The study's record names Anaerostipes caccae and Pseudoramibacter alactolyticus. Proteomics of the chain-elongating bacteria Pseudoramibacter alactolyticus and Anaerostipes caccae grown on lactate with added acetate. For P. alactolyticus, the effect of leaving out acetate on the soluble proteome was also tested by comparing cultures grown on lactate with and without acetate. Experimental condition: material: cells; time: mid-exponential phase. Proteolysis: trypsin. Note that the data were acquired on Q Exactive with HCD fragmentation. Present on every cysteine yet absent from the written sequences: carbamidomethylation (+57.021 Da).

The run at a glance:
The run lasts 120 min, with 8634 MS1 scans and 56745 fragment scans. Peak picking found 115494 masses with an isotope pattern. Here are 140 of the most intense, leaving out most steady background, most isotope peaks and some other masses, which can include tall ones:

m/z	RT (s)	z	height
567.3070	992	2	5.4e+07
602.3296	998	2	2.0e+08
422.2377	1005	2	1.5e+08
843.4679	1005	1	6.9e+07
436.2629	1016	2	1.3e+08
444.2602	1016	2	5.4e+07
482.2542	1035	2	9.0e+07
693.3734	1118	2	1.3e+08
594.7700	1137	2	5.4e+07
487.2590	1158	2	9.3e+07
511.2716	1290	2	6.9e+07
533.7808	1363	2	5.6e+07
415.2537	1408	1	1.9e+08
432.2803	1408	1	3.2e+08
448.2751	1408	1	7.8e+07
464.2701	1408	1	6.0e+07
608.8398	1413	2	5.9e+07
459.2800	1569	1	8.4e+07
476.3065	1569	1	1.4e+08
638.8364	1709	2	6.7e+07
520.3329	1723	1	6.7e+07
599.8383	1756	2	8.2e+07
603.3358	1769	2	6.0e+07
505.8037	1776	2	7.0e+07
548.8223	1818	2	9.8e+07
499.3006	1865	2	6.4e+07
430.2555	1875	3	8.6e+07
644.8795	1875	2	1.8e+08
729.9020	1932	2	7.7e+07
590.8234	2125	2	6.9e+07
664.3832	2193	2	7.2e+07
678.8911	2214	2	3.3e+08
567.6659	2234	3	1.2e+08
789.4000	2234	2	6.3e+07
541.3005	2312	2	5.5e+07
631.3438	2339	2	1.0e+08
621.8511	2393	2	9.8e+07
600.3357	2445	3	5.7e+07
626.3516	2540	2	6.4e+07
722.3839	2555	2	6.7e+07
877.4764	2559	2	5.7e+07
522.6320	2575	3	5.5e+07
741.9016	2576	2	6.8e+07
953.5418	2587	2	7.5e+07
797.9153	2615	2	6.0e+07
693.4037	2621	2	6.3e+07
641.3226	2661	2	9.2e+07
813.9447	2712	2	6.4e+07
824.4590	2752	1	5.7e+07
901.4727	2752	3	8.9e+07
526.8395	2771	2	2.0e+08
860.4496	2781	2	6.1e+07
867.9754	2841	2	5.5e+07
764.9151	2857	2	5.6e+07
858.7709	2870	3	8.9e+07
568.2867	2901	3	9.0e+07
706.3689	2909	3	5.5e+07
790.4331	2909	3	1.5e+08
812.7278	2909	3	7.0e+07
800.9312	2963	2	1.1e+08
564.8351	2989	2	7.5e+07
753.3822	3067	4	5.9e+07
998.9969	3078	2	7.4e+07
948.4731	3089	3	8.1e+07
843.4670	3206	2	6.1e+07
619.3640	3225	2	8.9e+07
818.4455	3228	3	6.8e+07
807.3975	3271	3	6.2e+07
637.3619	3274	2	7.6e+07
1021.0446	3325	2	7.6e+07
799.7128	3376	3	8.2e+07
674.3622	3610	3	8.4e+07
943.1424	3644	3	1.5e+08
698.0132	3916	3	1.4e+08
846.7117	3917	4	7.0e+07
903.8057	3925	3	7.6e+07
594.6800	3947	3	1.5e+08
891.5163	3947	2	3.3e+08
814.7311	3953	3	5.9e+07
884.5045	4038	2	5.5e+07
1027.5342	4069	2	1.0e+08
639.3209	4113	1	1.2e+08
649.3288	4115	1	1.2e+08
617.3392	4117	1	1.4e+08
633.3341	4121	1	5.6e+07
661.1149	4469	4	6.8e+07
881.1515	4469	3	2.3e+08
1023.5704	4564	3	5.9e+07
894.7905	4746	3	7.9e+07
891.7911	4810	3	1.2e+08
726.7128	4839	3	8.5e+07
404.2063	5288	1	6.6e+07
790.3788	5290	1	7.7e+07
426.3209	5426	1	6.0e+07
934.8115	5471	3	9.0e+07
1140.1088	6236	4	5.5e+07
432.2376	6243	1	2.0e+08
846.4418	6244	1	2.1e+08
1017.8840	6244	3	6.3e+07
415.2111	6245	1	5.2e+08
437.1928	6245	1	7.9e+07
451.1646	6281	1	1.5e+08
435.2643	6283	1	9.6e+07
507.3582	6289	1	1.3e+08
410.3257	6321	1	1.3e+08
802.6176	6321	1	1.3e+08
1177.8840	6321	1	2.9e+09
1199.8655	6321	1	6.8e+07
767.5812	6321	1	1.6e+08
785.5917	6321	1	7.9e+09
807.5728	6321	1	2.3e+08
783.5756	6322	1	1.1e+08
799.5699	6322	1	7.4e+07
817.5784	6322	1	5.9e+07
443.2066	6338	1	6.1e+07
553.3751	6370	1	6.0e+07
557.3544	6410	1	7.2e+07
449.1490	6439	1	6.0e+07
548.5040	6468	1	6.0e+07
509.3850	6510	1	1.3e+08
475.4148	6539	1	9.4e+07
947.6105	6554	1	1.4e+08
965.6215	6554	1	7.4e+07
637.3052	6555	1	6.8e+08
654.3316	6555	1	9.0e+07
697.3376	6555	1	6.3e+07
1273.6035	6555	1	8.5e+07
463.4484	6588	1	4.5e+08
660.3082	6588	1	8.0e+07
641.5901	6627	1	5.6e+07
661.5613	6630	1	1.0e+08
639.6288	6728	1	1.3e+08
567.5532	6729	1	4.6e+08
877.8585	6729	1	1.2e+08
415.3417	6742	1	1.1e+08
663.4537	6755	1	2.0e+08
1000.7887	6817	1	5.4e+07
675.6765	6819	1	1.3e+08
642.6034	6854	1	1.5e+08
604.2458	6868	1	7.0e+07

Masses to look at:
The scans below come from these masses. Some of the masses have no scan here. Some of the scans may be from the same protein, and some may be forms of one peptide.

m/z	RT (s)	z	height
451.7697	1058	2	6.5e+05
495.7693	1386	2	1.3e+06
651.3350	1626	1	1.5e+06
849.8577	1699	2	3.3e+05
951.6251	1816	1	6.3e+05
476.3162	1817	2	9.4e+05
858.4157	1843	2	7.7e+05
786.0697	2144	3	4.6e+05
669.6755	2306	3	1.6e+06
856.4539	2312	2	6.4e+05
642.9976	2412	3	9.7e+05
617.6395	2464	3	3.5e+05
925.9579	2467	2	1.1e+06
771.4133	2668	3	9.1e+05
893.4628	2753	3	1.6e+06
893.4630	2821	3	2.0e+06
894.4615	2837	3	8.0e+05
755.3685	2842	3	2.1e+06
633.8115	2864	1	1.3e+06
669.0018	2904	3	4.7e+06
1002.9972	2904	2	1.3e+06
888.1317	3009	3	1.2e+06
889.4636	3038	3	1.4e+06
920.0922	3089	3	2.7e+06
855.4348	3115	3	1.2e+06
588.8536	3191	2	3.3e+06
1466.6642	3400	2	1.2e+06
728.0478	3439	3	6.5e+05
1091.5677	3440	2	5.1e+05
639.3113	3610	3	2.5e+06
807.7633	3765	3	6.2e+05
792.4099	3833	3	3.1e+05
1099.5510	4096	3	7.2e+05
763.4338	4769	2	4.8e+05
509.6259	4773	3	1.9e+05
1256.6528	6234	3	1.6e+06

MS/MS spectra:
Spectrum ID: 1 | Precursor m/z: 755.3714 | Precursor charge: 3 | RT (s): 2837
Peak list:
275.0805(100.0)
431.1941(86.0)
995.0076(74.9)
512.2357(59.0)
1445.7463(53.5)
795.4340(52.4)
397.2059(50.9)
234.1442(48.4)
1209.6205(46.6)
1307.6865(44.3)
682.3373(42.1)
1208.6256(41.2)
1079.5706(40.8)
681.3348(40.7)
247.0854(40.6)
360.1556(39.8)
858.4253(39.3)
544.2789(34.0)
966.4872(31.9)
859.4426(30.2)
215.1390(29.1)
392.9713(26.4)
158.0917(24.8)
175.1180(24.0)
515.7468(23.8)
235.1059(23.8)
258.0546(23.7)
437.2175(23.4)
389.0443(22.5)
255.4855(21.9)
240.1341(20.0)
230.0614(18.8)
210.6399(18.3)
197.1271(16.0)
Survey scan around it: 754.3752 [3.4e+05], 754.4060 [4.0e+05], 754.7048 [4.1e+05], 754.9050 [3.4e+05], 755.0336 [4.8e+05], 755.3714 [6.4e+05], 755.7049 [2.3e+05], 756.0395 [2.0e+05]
Match: NCPFDAIHVEGNLAVIDYSK via the M+2 peak
Confidence: 0.90
Annotated peaks: 275.0805 b_2; 431.1941 int(PFDA); 512.2357 y_4; 795.4340 y_7; 397.2059 y_3; 234.1442 y_2; 1209.6205 y_11 isotope; 1307.6865 y_12; 682.3373 int(PFDAIH) isotope; 1208.6256 y_11; 1079.5706 y_10; 681.3348 int(PFDAIH); 247.0854 a_2; 360.1556 int(PFD); 544.2789 int(PFDAI); 258.0546 b_2-NH3; 437.2175 int(DAIH)

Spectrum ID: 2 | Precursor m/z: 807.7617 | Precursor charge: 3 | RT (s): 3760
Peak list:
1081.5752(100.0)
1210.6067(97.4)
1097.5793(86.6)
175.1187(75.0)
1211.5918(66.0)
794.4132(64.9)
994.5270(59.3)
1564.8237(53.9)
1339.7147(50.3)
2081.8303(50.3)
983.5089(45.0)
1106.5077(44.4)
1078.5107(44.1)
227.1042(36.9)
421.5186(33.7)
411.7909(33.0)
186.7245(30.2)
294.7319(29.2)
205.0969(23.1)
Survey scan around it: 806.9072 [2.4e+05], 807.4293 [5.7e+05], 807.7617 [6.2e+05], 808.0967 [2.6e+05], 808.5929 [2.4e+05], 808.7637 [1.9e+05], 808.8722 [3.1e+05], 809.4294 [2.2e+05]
Match: GINKEELIEAIESSIEQAYRK via the M+1 peak
Confidence: 0.90
Annotated peaks: 1081.5752 y_9; 1210.6067 y_10; 1097.5793 b_10; 794.4132 y_6; 994.5270 y_8; 1339.7147 b_12

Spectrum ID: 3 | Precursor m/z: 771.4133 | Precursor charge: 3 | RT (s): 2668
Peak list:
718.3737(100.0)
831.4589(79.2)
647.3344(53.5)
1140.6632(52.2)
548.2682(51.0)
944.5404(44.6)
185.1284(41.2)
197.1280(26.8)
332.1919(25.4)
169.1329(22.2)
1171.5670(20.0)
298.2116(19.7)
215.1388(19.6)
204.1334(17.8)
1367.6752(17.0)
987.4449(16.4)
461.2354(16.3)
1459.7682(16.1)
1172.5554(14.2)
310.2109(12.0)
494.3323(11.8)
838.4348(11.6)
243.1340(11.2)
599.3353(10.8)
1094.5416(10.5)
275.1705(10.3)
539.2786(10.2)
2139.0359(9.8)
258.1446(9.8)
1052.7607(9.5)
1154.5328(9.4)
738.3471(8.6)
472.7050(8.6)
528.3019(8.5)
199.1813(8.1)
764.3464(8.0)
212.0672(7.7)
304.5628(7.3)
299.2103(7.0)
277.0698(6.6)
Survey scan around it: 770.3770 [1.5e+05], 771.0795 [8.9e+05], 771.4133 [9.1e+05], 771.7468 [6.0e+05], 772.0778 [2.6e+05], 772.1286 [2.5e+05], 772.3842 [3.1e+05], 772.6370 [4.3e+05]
Match: AILETAQENNSPVILAVSEGAGK via the M+1 peak
Confidence: 0.98
Annotated peaks: 718.3737 y_8; 831.4589 y_9; 647.3344 y_7; 1140.6632 y_12; 548.2682 y_6; 944.5404 y_10; 185.1284 b_2; 197.1280 int(PV); 332.1919 y_4; 169.1329 int(PV-CO); 1171.5670 b_11; 298.2116 b_3; 215.1388 int(LE-CO); 204.1334 y_2; 1367.6752 b_13; 461.2354 y_5; 310.2109 int(PVI); 494.3323 int(PVILA); 838.4348 b_8-H2O; 243.1340 int(LE); 599.3353 b_6; 275.1705 y_3; 258.1446 y_3-NH3; 1154.5328 b_11-NH3; 528.3019 b_5

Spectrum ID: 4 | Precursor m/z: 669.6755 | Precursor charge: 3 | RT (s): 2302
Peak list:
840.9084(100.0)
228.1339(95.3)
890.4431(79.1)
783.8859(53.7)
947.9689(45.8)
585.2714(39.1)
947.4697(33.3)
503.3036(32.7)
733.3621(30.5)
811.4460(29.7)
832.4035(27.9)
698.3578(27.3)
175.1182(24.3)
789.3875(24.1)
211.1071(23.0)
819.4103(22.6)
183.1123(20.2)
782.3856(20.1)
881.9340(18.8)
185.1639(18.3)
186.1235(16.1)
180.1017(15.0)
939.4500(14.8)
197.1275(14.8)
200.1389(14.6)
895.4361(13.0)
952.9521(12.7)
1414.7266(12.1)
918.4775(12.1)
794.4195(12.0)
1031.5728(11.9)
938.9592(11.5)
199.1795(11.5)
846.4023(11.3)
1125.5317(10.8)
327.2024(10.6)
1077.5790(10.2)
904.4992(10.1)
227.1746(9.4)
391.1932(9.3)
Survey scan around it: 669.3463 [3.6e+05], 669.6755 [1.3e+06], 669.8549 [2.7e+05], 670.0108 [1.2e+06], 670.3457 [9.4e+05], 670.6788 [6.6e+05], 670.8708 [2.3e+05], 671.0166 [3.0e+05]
Match: INVNTECQLVFADATRR
Confidence: 0.90
Annotated peaks: 840.9084 y_14++; 228.1339 b_2; 890.4431 y_15++; 783.8859 y_13++; 947.9689 y_16++ isotope; 947.4697 y_16++; 503.3036 y_4; 733.3621 y_12++; 175.1182 y_1; 211.1071 b_2-NH3; 819.4103 y_7-NH3; 881.9340 y_15-NH3++; 200.1389 a_2; 918.4775 y_8-NH3; 938.9592 y_16-NH3++; 327.2024 b_3

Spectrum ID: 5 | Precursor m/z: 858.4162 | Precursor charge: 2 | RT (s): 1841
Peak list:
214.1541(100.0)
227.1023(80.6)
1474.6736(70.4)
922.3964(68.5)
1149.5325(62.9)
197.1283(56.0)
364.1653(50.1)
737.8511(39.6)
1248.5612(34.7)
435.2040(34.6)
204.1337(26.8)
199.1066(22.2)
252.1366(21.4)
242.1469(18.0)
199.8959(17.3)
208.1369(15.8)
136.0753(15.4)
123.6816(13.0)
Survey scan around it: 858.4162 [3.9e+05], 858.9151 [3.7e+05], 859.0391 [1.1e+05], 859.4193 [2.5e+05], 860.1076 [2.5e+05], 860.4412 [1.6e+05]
Match: QLPEVNINNCVACGK
Confidence: 0.99
Annotated peaks: 214.1541 a_2; 227.1023 int(PE); 1474.6736 y_13; 922.3964 y_8; 1149.5325 y_10; 364.1653 y_3; 737.8511 y_13++; 1248.5612 y_11; 435.2040 y_4; 204.1337 y_2; 199.1066 int(PE-CO); 242.1469 b_2

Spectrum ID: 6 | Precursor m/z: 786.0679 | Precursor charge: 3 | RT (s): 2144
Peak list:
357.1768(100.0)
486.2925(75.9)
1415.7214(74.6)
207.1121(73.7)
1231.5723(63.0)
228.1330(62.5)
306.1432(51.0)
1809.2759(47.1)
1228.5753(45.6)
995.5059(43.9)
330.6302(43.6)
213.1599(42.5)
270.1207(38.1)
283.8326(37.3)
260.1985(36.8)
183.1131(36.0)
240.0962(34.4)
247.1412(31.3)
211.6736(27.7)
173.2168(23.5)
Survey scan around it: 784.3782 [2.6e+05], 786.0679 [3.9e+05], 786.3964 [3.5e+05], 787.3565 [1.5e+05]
Match: LNELNQEVLAVDQDENRVEK via the M+1 peak
Confidence: 0.60
Annotated peaks: 357.1768 b_3; 1415.7214 y_12; 1231.5723 y_10; 228.1330 b_2

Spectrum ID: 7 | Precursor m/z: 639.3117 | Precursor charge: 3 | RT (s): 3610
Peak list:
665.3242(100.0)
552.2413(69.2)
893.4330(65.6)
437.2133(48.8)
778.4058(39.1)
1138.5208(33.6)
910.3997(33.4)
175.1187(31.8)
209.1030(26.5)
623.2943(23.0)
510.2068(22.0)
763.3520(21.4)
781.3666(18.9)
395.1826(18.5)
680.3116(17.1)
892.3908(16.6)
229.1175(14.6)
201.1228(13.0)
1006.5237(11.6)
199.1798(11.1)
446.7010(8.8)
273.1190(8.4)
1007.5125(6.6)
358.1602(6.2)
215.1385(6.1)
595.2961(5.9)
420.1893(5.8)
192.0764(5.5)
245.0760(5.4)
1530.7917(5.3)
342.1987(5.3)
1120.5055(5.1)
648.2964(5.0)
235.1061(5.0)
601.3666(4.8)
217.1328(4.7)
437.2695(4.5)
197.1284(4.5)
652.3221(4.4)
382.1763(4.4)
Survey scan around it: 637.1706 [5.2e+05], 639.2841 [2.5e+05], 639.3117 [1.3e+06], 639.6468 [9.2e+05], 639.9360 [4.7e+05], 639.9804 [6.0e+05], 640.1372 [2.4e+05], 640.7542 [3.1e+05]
Match: AHWDLGTELDILDFDR
Confidence: 0.99
Annotated peaks: 665.3242 y_5; 552.2413 y_4; 893.4330 y_7; 437.2133 y_3; 778.4058 y_6; 1138.5208 b_10; 910.3997 b_8; 175.1187 y_1; 209.1030 b_2; 623.2943 b_5; 510.2068 b_4; 763.3520 b_7-H2O; 781.3666 b_7; 395.1826 b_3; 680.3116 b_6; 892.3908 b_8-H2O; 229.1175 int(DL); 201.1228 int(DL-CO); 1006.5237 y_8; 446.7010 b_8-H2O++; 273.1190 y_2-NH3; 358.1602 int(ELD); 595.2961 a_5; 420.1893 y_3-NH3; 1120.5055 b_10-H2O; 648.2964 y_5-NH3; 652.3221 a_6; 382.1763 b_7-H2O++

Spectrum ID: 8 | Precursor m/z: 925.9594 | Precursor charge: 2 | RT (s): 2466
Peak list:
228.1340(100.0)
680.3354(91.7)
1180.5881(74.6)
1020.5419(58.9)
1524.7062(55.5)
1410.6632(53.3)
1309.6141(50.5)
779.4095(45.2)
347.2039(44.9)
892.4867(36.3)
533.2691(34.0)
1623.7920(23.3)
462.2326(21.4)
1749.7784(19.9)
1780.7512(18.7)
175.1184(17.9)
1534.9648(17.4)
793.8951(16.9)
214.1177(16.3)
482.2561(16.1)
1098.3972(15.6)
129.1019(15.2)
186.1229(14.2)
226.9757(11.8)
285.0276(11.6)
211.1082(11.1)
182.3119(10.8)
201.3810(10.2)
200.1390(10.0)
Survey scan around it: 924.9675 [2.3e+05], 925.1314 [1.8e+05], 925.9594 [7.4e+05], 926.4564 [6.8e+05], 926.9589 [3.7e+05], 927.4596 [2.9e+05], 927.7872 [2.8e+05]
Compared with scan 4, this peptide measures about 156.10 Da lighter. The peaks in common include that scan's b_2 and y_1. Shifted by that mass: scan 4's y_4 to 347.2039 (y_3 here).
Match: INVNTECQLVFADATR
Confidence: 0.99
Annotated peaks: 228.1340 b_2; 680.3354 y_6; 1180.5881 y_10; 1020.5419 y_9; 1524.7062 y_13; 1410.6632 y_12; 1309.6141 y_11; 779.4095 y_7; 347.2039 y_3; 892.4867 y_8; 533.2691 y_5; 1623.7920 y_14; 462.2326 y_4; 175.1184 y_1; 214.1177 int(NV); 186.1229 int(NV-CO); 211.1082 b_2-NH3; 200.1390 a_2

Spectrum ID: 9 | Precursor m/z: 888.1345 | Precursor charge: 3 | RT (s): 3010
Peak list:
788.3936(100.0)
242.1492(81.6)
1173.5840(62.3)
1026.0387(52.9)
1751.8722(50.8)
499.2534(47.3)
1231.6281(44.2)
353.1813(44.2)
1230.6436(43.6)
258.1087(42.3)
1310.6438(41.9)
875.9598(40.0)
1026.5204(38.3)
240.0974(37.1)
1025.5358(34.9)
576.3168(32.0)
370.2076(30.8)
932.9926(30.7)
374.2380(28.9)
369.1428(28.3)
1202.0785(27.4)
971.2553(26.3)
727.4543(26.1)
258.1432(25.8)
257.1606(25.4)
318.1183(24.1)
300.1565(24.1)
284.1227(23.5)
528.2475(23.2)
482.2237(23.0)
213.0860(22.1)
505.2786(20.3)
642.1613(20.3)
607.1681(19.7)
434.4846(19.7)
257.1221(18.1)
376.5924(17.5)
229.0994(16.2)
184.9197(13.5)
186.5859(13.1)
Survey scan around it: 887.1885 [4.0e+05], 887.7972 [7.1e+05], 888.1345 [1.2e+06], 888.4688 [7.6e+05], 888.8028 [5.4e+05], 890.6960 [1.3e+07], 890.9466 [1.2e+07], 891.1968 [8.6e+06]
Match: IQQEIGELPMVLHGGTGIPDAMVQK via the M+1 peak
Confidence: 0.90
Annotated peaks: 788.3936 y_7; 242.1492 b_2; 1173.5840 y_12; 1026.0387 y_20++ isotope; 499.2534 b_4; 353.1813 b_3-NH3; 258.1087 int(QE); 1310.6438 y_13; 875.9598 y_17++; 240.0974 int(QE-H2O); 1025.5358 y_20++; 576.3168 y_5; 370.2076 b_3; 374.2380 y_3; 258.1432 y_2-NH3; 257.1606 y_2-H2O; 300.1565 int(EIG); 284.1227 int(PDA); 482.2237 b_4-NH3; 213.0860 int(PD); 505.2786 y_4; 257.1221 int(QQ); 229.0994 int(PM)

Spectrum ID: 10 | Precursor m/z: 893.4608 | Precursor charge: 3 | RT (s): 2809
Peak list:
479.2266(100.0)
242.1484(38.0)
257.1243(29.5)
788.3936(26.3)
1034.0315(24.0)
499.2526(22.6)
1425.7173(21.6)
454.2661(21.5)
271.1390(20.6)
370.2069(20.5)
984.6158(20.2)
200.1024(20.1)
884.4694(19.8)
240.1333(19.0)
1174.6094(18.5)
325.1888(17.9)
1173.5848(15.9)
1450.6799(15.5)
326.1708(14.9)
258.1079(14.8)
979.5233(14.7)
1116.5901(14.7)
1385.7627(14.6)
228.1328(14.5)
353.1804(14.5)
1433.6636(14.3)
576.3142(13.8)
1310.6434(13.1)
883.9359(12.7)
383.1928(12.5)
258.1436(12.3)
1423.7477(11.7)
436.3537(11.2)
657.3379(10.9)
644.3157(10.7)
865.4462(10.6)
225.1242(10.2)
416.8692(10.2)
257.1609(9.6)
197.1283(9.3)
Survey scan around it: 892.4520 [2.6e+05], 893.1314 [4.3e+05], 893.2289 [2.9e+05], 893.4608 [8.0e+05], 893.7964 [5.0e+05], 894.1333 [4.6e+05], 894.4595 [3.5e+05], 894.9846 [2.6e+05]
Match: IQQEIGELPM[Oxidation]VLHGGTGIPDAMVQK via the M+1 peak
Confidence: 0.80
Other contenders: IQQEIGELP[Oxidation]MVLHGGTGIPDAMVQK via the M+1 peak, probability 0.10
The site of the modification is ambiguous.
Annotated peaks for the first candidate: 242.1484 b_2; 788.3936 y_7; 499.2526 b_4; 370.2069 b_3; 1173.5848 y_12; 326.1708 int(IPD); 353.1804 b_3-NH3; 576.3142 y_5; 1310.6434 y_13; 883.9359 y_17++; 383.1928 int(GIPD); 258.1436 y_2-NH3; 225.1242 b_2-NH3; 257.1609 y_2-H2O

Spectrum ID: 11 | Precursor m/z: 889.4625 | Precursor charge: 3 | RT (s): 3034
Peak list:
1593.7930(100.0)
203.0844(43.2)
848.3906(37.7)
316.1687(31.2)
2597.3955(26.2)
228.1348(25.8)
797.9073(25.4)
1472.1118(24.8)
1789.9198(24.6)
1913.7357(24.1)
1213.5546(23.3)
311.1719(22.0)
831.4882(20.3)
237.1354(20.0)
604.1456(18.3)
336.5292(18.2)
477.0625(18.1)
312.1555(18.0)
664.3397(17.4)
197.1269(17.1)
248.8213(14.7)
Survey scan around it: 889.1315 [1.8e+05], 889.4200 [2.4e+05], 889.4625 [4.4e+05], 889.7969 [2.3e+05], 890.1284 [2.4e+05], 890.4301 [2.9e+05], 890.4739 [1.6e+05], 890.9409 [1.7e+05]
Match: AMIESLNITVPVALHLDHGSYEGAK via the M+1 peak
Confidence: 0.60
Annotated peaks: 1593.7930 y_15; 203.0844 b_2; 848.3906 y_8; 316.1687 b_3; 228.1348 int(LN); 1213.5546 y_11; 197.1269 int(VP)

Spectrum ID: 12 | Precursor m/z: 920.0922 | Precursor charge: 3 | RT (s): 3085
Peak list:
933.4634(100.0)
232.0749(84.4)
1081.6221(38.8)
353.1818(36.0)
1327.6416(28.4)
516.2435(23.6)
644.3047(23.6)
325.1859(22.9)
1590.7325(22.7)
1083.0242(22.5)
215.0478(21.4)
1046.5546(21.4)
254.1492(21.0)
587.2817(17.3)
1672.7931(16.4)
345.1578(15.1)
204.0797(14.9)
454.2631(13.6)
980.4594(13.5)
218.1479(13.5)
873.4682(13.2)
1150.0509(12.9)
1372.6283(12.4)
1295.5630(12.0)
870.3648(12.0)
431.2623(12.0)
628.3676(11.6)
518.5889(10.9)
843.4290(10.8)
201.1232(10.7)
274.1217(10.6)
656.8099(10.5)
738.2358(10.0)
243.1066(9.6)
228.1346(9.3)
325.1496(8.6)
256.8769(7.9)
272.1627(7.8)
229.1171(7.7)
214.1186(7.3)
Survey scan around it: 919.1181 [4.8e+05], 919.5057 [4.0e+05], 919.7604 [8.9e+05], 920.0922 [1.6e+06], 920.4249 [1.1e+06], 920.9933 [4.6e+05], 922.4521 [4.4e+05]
Match: ACINAGFSSIM[Oxidation]FDGSHLPFEENVAK via the M+1 peak
Confidence: 0.75
Other contenders: ACIN[Deamidated]AGFSSIM[Oxidation]FDGSHLPFEENVAK, probability 0.15
The extra dalton could be deamidation or an isotope peak.
Annotated peaks for the first candidate: 933.4634 y_8; 232.0749 b_2; 1327.6416 y_12; 1046.5546 y_9; 1672.7931 y_15-CH4SO; 345.1578 b_3; 204.0797 a_2; 218.1479 y_2; 1150.0509 y_21++; 431.2623 y_4; 201.1232 y_2-NH3; 274.1217 int(CI); 243.1066 int(NAG); 228.1346 int(IN); 214.1186 int(NV)

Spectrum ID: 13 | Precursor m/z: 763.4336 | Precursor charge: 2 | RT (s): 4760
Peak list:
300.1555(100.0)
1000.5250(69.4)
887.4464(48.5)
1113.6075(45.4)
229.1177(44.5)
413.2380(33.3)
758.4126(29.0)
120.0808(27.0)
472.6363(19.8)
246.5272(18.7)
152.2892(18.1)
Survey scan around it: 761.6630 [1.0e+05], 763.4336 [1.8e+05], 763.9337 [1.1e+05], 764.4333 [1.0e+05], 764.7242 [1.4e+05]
Match: DLALIIEEVLNQR
Confidence: 0.99
Annotated peaks: 300.1555 b_3; 1000.5250 y_8; 887.4464 y_7; 1113.6075 y_9; 229.1177 b_2; 413.2380 b_4; 758.4126 y_6

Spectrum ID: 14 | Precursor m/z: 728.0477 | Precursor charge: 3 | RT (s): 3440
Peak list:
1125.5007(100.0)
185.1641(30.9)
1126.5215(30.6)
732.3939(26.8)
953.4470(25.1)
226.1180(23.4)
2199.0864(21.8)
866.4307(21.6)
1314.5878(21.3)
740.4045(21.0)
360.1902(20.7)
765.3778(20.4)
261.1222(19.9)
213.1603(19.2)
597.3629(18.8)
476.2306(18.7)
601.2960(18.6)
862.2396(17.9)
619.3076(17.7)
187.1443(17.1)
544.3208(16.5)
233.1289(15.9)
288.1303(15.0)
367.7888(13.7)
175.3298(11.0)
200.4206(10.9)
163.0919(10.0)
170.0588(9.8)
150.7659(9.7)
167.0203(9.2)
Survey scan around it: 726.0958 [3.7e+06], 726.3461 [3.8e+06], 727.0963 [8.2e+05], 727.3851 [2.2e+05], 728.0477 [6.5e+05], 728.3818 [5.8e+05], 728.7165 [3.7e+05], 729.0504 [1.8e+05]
Match: VLPYVTSALIGDSTDNEFLK
Confidence: 0.90
Annotated peaks: 1125.5007 y_10; 185.1641 a_2; 953.4470 y_8; 866.4307 y_7; 360.1902 int(PYV); 765.3778 y_6; 213.1603 b_2; 619.3076 int(PYVTSA)

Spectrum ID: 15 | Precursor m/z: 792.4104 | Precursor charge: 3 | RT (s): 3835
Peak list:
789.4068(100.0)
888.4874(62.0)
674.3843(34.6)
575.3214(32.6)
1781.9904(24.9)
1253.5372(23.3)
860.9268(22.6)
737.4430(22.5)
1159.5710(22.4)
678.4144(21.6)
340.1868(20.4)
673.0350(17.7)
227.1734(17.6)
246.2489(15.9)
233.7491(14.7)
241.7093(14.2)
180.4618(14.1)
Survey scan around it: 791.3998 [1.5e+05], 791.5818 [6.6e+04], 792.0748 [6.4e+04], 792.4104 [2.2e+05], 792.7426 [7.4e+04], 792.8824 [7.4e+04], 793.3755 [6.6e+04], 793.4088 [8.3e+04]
Match: LLEEEVPEIYDGVVDVESIAR via the M+1 peak
Confidence: 0.90
Annotated peaks: 789.4068 y_7; 888.4874 y_8; 674.3843 y_6; 575.3214 y_5; 340.1868 int(PEI); 227.1734 b_2

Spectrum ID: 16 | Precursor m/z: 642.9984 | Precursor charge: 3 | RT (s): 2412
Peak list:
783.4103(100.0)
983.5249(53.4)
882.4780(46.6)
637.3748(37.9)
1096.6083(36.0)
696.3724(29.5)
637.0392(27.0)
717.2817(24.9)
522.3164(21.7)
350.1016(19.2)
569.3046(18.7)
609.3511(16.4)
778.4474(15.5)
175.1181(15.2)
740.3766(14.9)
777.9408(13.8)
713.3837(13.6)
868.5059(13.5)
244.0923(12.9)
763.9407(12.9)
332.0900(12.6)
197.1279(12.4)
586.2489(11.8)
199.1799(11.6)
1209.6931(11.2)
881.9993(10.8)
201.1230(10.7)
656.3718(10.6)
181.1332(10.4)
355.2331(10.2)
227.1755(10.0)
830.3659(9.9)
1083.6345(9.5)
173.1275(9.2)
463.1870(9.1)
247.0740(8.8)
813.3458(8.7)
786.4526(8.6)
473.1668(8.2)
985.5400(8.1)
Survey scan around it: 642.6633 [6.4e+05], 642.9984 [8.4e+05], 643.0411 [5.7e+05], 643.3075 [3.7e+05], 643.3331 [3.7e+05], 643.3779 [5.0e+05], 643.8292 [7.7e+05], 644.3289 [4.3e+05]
Match: MDNENLLLTVSSSPHIR via the M+1 peak
Confidence: 0.99
Annotated peaks: 783.4103 y_7; 983.5249 y_9; 882.4780 y_8; 1096.6083 y_10; 696.3724 y_6; 717.2817 b_6; 522.3164 y_4; 609.3511 y_5; 175.1181 y_1; 244.0923 int(NE); 199.1799 int(LL-CO); 1209.6931 y_11; 201.1230 int(TV); 227.1755 int(LL); 830.3659 b_7; 173.1275 int(TV-CO); 247.0740 b_2; 813.3458 b_7-NH3

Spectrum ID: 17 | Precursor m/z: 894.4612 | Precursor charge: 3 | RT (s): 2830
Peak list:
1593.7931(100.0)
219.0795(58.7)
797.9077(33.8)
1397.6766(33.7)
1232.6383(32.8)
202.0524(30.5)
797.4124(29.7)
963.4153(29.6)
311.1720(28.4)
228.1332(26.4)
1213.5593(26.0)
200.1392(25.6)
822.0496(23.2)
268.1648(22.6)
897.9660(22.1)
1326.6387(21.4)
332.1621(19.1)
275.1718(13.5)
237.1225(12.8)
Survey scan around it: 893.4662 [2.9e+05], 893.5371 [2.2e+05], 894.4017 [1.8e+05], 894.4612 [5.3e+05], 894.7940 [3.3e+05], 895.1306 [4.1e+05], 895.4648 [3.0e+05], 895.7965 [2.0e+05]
Match: AM[Oxidation]IESLNITVPVALHLDHGSYEGAK
Confidence: 0.90
Annotated peaks: 1593.7931 y_15; 219.0795 b_2; 797.9077 y_15++ isotope; 1397.6766 y_13; 797.4124 y_15++; 963.4153 y_9; 228.1332 int(LN); 1213.5593 y_11; 200.1392 y_2-H2O; 268.1648 b_3-CH4SO; 1326.6387 y_12; 332.1621 b_3; 275.1718 y_3

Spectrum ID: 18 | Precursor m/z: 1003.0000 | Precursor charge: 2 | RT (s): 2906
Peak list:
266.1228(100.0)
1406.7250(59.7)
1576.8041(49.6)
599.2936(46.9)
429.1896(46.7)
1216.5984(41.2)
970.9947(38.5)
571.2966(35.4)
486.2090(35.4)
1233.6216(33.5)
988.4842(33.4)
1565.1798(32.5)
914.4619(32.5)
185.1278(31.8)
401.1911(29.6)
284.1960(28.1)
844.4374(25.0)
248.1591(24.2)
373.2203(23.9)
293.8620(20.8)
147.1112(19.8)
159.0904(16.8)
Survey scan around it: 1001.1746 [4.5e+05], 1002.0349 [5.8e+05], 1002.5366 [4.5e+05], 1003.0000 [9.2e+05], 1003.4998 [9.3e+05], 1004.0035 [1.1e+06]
Match: AGHYGIGAFNINNLEWTK
Confidence: 0.90
Annotated peaks: 266.1228 b_3; 1406.7250 y_12; 1576.8041 y_14; 599.2936 b_6; 429.1896 b_4; 571.2966 a_6; 486.2090 b_5; 401.1911 a_4; 248.1591 y_2; 147.1112 y_1; 159.0904 W immonium

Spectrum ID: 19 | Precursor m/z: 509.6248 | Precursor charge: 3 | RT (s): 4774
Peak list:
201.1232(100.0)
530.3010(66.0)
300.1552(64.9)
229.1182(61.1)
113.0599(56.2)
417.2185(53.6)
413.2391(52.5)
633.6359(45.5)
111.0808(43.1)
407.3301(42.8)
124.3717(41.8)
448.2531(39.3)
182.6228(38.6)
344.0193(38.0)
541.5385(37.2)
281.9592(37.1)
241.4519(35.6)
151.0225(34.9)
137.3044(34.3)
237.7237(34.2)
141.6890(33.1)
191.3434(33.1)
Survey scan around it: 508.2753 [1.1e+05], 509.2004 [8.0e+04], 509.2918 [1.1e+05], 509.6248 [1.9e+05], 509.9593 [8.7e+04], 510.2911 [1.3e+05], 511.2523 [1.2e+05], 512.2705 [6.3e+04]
Match: DLALIIEEVLNQR via the M+1 peak
Confidence: 0.90
Annotated peaks: 201.1232 a_2; 530.3010 y_4; 300.1552 b_3; 229.1182 b_2; 417.2185 y_3; 413.2391 b_4

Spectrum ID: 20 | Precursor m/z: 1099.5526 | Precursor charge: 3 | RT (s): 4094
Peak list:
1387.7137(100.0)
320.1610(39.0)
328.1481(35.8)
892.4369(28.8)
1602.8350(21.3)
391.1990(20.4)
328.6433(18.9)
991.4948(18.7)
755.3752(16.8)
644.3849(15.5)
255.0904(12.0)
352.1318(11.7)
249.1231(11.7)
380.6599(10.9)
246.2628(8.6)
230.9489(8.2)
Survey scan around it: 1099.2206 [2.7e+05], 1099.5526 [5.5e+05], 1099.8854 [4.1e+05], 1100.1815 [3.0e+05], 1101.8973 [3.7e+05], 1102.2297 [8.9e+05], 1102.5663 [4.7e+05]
Match: TFAAVLENYQNADGSITIPDALVHYMGGVTK via the M+1 peak
Confidence: 0.55
Annotated peaks: 1387.7137 y_13; 320.1610 b_3; 892.4369 y_8; 391.1990 b_4; 991.4948 y_9; 755.3752 y_7; 352.1318 int(YMG); 249.1231 b_2

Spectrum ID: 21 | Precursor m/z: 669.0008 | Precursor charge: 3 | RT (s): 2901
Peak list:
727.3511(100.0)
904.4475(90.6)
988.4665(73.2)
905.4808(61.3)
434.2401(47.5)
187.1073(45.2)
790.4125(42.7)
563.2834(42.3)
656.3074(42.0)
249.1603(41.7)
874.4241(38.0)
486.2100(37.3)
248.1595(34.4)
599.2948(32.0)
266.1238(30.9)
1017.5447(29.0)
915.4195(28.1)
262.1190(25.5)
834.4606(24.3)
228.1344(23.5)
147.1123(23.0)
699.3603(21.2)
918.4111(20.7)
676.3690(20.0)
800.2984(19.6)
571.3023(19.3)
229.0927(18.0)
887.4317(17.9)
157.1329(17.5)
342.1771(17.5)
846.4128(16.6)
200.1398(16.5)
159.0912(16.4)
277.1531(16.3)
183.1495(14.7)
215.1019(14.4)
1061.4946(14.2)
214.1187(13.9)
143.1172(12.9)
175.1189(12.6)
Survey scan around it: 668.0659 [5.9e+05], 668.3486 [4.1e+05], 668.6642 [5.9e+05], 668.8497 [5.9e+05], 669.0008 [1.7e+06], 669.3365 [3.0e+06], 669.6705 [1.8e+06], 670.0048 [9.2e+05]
The same neutral mass as scan 18, at another charge and at about the same time. Shared peaks include that scan's b_3, b_5, b_6, y_1 and y_2.
Match: AGHYGIGAFNINNLEWTK
Confidence: 0.99
Annotated peaks: 727.3511 b_8; 904.4475 y_7; 988.4665 b_10; 434.2401 y_3; 790.4125 y_6; 563.2834 y_4; 656.3074 b_7; 874.4241 b_9; 486.2100 b_5; 248.1595 y_2; 599.2948 b_6; 266.1238 b_3; 1017.5447 y_8; 262.1190 int(FN); 228.1344 int(NI); 147.1123 y_1; 699.3603 a_8; 676.3690 y_5; 571.3023 a_6; 229.0927 int(NN); 887.4317 y_7-NH3; 342.1771 int(NIN); 200.1398 int(NI-CO); 159.0912 W immonium; 215.1019 b_4++

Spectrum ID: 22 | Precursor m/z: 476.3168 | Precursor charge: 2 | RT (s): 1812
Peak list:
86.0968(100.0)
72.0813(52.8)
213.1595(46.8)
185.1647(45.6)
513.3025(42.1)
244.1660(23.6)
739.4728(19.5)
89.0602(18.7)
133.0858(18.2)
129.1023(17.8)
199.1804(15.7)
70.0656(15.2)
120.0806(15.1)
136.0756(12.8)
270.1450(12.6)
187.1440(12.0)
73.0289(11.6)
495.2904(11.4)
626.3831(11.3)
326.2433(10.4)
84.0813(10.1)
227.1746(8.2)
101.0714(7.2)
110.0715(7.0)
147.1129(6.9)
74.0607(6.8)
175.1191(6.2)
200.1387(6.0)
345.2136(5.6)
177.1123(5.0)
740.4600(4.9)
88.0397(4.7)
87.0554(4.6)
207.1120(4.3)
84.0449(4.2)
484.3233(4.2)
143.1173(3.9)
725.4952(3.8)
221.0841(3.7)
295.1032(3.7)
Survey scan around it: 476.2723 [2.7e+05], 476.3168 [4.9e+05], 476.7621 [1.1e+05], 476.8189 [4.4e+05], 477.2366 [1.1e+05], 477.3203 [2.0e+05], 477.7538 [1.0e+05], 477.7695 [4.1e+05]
Match: VLIIPATPK
Confidence: 0.99
Annotated peaks: 86.0968 L/I immonium; 72.0813 V immonium; 213.1595 b_2; 185.1647 a_2; 513.3025 y_5; 244.1660 y_2; 739.4728 y_7; 129.1023 y_1-H2O; 199.1804 int(LI-CO); 70.0656 P immonium; 270.1450 int(PAT); 495.2904 y_5-H2O; 626.3831 y_6; 326.2433 b_3; 84.0813 K-NH3 immonium; 227.1746 int(LI); 147.1129 y_1; 74.0607 T immonium; 345.2136 y_3

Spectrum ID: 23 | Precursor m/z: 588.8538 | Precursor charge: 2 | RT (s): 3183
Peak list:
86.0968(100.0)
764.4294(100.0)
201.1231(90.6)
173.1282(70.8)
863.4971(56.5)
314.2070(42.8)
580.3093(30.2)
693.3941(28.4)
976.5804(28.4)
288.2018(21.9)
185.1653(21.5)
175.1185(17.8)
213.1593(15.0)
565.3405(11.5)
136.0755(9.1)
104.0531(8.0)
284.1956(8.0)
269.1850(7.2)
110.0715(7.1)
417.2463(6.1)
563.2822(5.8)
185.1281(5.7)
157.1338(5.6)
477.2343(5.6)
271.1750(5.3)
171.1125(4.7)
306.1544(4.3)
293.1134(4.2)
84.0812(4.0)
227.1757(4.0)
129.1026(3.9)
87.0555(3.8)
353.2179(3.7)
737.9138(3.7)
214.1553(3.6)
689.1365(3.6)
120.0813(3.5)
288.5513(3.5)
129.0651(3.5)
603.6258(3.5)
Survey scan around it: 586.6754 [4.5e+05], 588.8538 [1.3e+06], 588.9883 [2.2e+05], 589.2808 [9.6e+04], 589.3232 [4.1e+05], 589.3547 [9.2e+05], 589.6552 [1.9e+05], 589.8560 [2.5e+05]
Match: unknown

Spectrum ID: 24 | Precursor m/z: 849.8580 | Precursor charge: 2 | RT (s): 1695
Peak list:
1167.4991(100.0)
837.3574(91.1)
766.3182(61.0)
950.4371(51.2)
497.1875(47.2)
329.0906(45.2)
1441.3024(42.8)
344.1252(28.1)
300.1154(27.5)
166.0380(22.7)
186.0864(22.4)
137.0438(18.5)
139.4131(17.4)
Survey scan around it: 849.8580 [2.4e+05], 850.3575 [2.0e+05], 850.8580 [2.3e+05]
Match: QGCSVGCIACGLCEK
Confidence: 0.90
Annotated peaks: 1167.4991 y_10; 837.3574 y_7; 766.3182 y_6; 950.4371 y_8; 329.0906 b_3-NH3; 186.0864 b_2

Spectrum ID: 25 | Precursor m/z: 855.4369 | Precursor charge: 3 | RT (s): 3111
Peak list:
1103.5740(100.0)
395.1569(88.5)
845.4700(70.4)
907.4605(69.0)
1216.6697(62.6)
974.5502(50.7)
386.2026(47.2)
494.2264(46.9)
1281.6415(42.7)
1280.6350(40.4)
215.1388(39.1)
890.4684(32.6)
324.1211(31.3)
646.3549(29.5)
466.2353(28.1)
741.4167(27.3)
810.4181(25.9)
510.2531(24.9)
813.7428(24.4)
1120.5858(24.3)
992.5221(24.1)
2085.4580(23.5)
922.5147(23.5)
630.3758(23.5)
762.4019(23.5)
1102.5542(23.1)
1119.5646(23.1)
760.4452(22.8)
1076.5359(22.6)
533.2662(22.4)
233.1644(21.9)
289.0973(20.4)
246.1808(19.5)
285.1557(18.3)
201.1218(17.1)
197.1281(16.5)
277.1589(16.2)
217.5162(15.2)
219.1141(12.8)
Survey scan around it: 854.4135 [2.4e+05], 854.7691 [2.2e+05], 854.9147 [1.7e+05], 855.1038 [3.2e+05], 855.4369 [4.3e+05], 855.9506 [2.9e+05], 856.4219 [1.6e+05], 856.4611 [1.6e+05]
Match: unidentified

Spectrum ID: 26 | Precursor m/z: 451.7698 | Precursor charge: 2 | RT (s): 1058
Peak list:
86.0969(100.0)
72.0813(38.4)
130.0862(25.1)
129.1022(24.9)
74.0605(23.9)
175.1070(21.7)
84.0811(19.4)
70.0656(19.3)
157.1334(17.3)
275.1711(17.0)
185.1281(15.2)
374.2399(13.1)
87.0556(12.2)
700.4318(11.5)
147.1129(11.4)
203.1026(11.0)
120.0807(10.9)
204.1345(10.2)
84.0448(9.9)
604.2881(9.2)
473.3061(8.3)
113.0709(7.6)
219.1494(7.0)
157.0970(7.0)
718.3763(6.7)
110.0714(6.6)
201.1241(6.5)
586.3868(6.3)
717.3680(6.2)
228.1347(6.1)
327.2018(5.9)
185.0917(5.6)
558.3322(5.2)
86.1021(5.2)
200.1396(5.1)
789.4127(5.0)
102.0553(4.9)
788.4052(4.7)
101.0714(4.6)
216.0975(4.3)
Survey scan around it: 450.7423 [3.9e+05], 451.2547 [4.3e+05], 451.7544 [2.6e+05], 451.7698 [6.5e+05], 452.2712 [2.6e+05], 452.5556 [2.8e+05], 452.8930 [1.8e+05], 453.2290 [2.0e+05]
Match: no reliable match

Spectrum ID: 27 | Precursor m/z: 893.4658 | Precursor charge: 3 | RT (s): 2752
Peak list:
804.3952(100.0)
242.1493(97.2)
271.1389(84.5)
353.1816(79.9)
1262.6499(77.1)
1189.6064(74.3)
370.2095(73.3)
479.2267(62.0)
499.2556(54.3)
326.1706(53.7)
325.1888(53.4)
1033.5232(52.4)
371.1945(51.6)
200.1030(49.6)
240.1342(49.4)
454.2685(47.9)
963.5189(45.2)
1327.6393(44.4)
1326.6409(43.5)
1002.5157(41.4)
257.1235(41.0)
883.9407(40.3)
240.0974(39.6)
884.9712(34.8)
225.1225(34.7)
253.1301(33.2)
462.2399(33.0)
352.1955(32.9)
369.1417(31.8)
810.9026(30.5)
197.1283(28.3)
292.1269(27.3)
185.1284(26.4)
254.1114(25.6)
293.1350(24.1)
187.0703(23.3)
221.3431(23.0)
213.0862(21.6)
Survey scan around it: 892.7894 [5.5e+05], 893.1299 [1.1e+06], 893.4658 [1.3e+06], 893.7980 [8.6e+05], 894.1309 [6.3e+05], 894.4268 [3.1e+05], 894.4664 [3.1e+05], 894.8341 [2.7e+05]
Match: IQQEIGELPMVLHGGTGIPDAM[Oxidation]VQK via the M+1 peak
Confidence: 0.85
Annotated peaks: 804.3952 y_7; 242.1493 b_2; 353.1816 b_3-NH3; 1262.6499 y_13-CH4SO; 1189.6064 y_12; 370.2095 b_3; 499.2556 b_4; 326.1706 int(IPD); 1033.5232 y_20++; 371.1945 int(QEI); 1327.6393 y_13 isotope; 1326.6409 y_13; 883.9407 y_17++; 225.1225 b_2-NH3; 352.1955 b_3-H2O

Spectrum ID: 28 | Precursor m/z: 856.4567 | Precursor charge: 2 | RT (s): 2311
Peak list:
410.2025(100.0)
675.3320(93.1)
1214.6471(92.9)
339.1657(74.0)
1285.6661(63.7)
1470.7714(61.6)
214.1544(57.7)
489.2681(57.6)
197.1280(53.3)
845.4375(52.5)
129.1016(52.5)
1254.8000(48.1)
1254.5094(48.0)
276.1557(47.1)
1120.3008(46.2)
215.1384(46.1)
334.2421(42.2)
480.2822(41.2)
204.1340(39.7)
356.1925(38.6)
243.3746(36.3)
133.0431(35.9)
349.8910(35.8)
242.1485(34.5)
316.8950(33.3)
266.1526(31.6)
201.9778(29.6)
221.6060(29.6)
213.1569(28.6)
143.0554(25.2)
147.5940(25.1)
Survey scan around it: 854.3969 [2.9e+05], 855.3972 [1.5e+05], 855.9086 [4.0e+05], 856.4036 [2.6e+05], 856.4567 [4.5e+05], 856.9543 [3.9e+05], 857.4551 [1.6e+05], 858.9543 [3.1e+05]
Match: QLNAAQIQAVADNVEK
Confidence: 0.99
Annotated peaks: 410.2025 b_4-NH3; 675.3320 y_6; 1214.6471 y_11; 339.1657 b_3-NH3; 1285.6661 y_12; 1470.7714 y_14; 214.1544 a_2; 489.2681 y_4; 845.4375 y_8; 129.1016 y_1-H2O; 276.1557 y_2; 356.1925 b_3; 242.1485 b_2

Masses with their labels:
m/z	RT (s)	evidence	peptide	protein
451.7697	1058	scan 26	unknown	-
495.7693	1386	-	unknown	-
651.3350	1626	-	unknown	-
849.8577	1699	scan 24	QGCSVGCIACGLCEK	rnfB
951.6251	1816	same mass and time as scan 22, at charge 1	VLIIPATPK	leuC
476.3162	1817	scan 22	VLIIPATPK	leuC
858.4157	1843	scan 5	QLPEVNINNCVACGK	rnfB
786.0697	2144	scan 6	LNELNQEVLAVDQDENRVEK via the M+1 peak (uncertain)	TrkA N-terminal domain protein (E6MII3), if the peptide is right
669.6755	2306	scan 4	INVNTECQLVFADATRR	fba
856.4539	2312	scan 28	QLNAAQIQAVADNVEK	nrdD
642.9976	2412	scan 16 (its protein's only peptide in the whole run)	MDNENLLLTVSSSPHIR via the M+1 peak	rnfD (rests on one peptide)
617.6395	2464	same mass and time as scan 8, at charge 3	INVNTECQLVFADATR	fba
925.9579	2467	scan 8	INVNTECQLVFADATR	fba
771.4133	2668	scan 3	AILETAQENNSPVILAVSEGAGK via the M+1 peak	fba
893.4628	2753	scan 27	IQQEIGELPMVLHGGTGIPDAM[Oxidation]VQK via the M+1 peak	fba
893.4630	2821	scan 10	IQQEIGELPM[Oxidation]VLHGGTGIPDAMVQK via the M+1 peak (site uncertain)	fba
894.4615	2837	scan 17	AM[Oxidation]IESLNITVPVALHLDHGSYEGAK	fba
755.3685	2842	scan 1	NCPFDAIHVEGNLAVIDYSK via the M+2 peak	rnfB
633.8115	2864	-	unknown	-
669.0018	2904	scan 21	AGHYGIGAFNINNLEWTK	fba
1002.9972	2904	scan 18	AGHYGIGAFNINNLEWTK	fba
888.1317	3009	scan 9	IQQEIGELPMVLHGGTGIPDAMVQK via the M+1 peak	fba
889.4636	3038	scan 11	AMIESLNITVPVALHLDHGSYEGAK via the M+1 peak (uncertain)	fba, if the peptide is right
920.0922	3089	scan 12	ACINAGFSSIM[Oxidation]FDGSHLPFEENVAK via the M+1 peak (uncertain)	fba
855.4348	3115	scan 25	unknown	-
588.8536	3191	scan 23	unknown	-
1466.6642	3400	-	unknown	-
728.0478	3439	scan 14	VLPYVTSALIGDSTDNEFLK	TrkA N-terminal domain protein (E6MII3)
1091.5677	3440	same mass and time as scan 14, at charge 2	VLPYVTSALIGDSTDNEFLK	TrkA N-terminal domain protein (E6MII3)
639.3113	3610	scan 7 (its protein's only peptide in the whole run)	AHWDLGTELDILDFDR	serS (rests on one peptide)
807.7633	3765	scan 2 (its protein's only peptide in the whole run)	GINKEELIEAIESSIEQAYRK via the M+1 peak	nusA (rests on one peptide)
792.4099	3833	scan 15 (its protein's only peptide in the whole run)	LLEEEVPEIYDGVVDVESIAR via the M+1 peak	nusA (rests on one peptide)
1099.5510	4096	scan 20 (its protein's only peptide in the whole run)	TFAAVLENYQNADGSITIPDALVHYMGGVTK via the M+1 peak (uncertain)	serS, if the peptide is right (rests on one peptide)
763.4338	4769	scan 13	DLALIIEEVLNQR	nrdD
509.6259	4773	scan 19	DLALIIEEVLNQR via the M+1 peak	nrdD
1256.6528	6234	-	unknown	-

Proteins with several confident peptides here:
- Scans 1, 5 and 24: 3 peptides of Ion-translocating oxidoreductase complex subunit B (rnfB, E6MFS7). These scans cover residues 163-177 and 211-245 of its 289 residues.
- Scans 2 and 15: 2 peptides of Transcription termination/antitermination protein NusA (nusA, E6MF52). These scans cover residues 17-37 and 207-227 of its 411 residues.
- Scans 3, 4, 8, 9, 10, 12, 17, 18, 21 and 27: 7 peptides of Fructose-1,6-bisphosphate aldolase, class II (fba, E6MI11). These scans cover residues 19-59, 73-122, 200-224 and 233-249 of its 292 residues. Scan 11 may belong here too.
- Scans 13, 19 and 28: 2 peptides of Anaerobic ribonucleoside-triphosphate reductase (nrdD, E6MF34). These scans cover residues 35-50 and 315-327 of its 725 residues.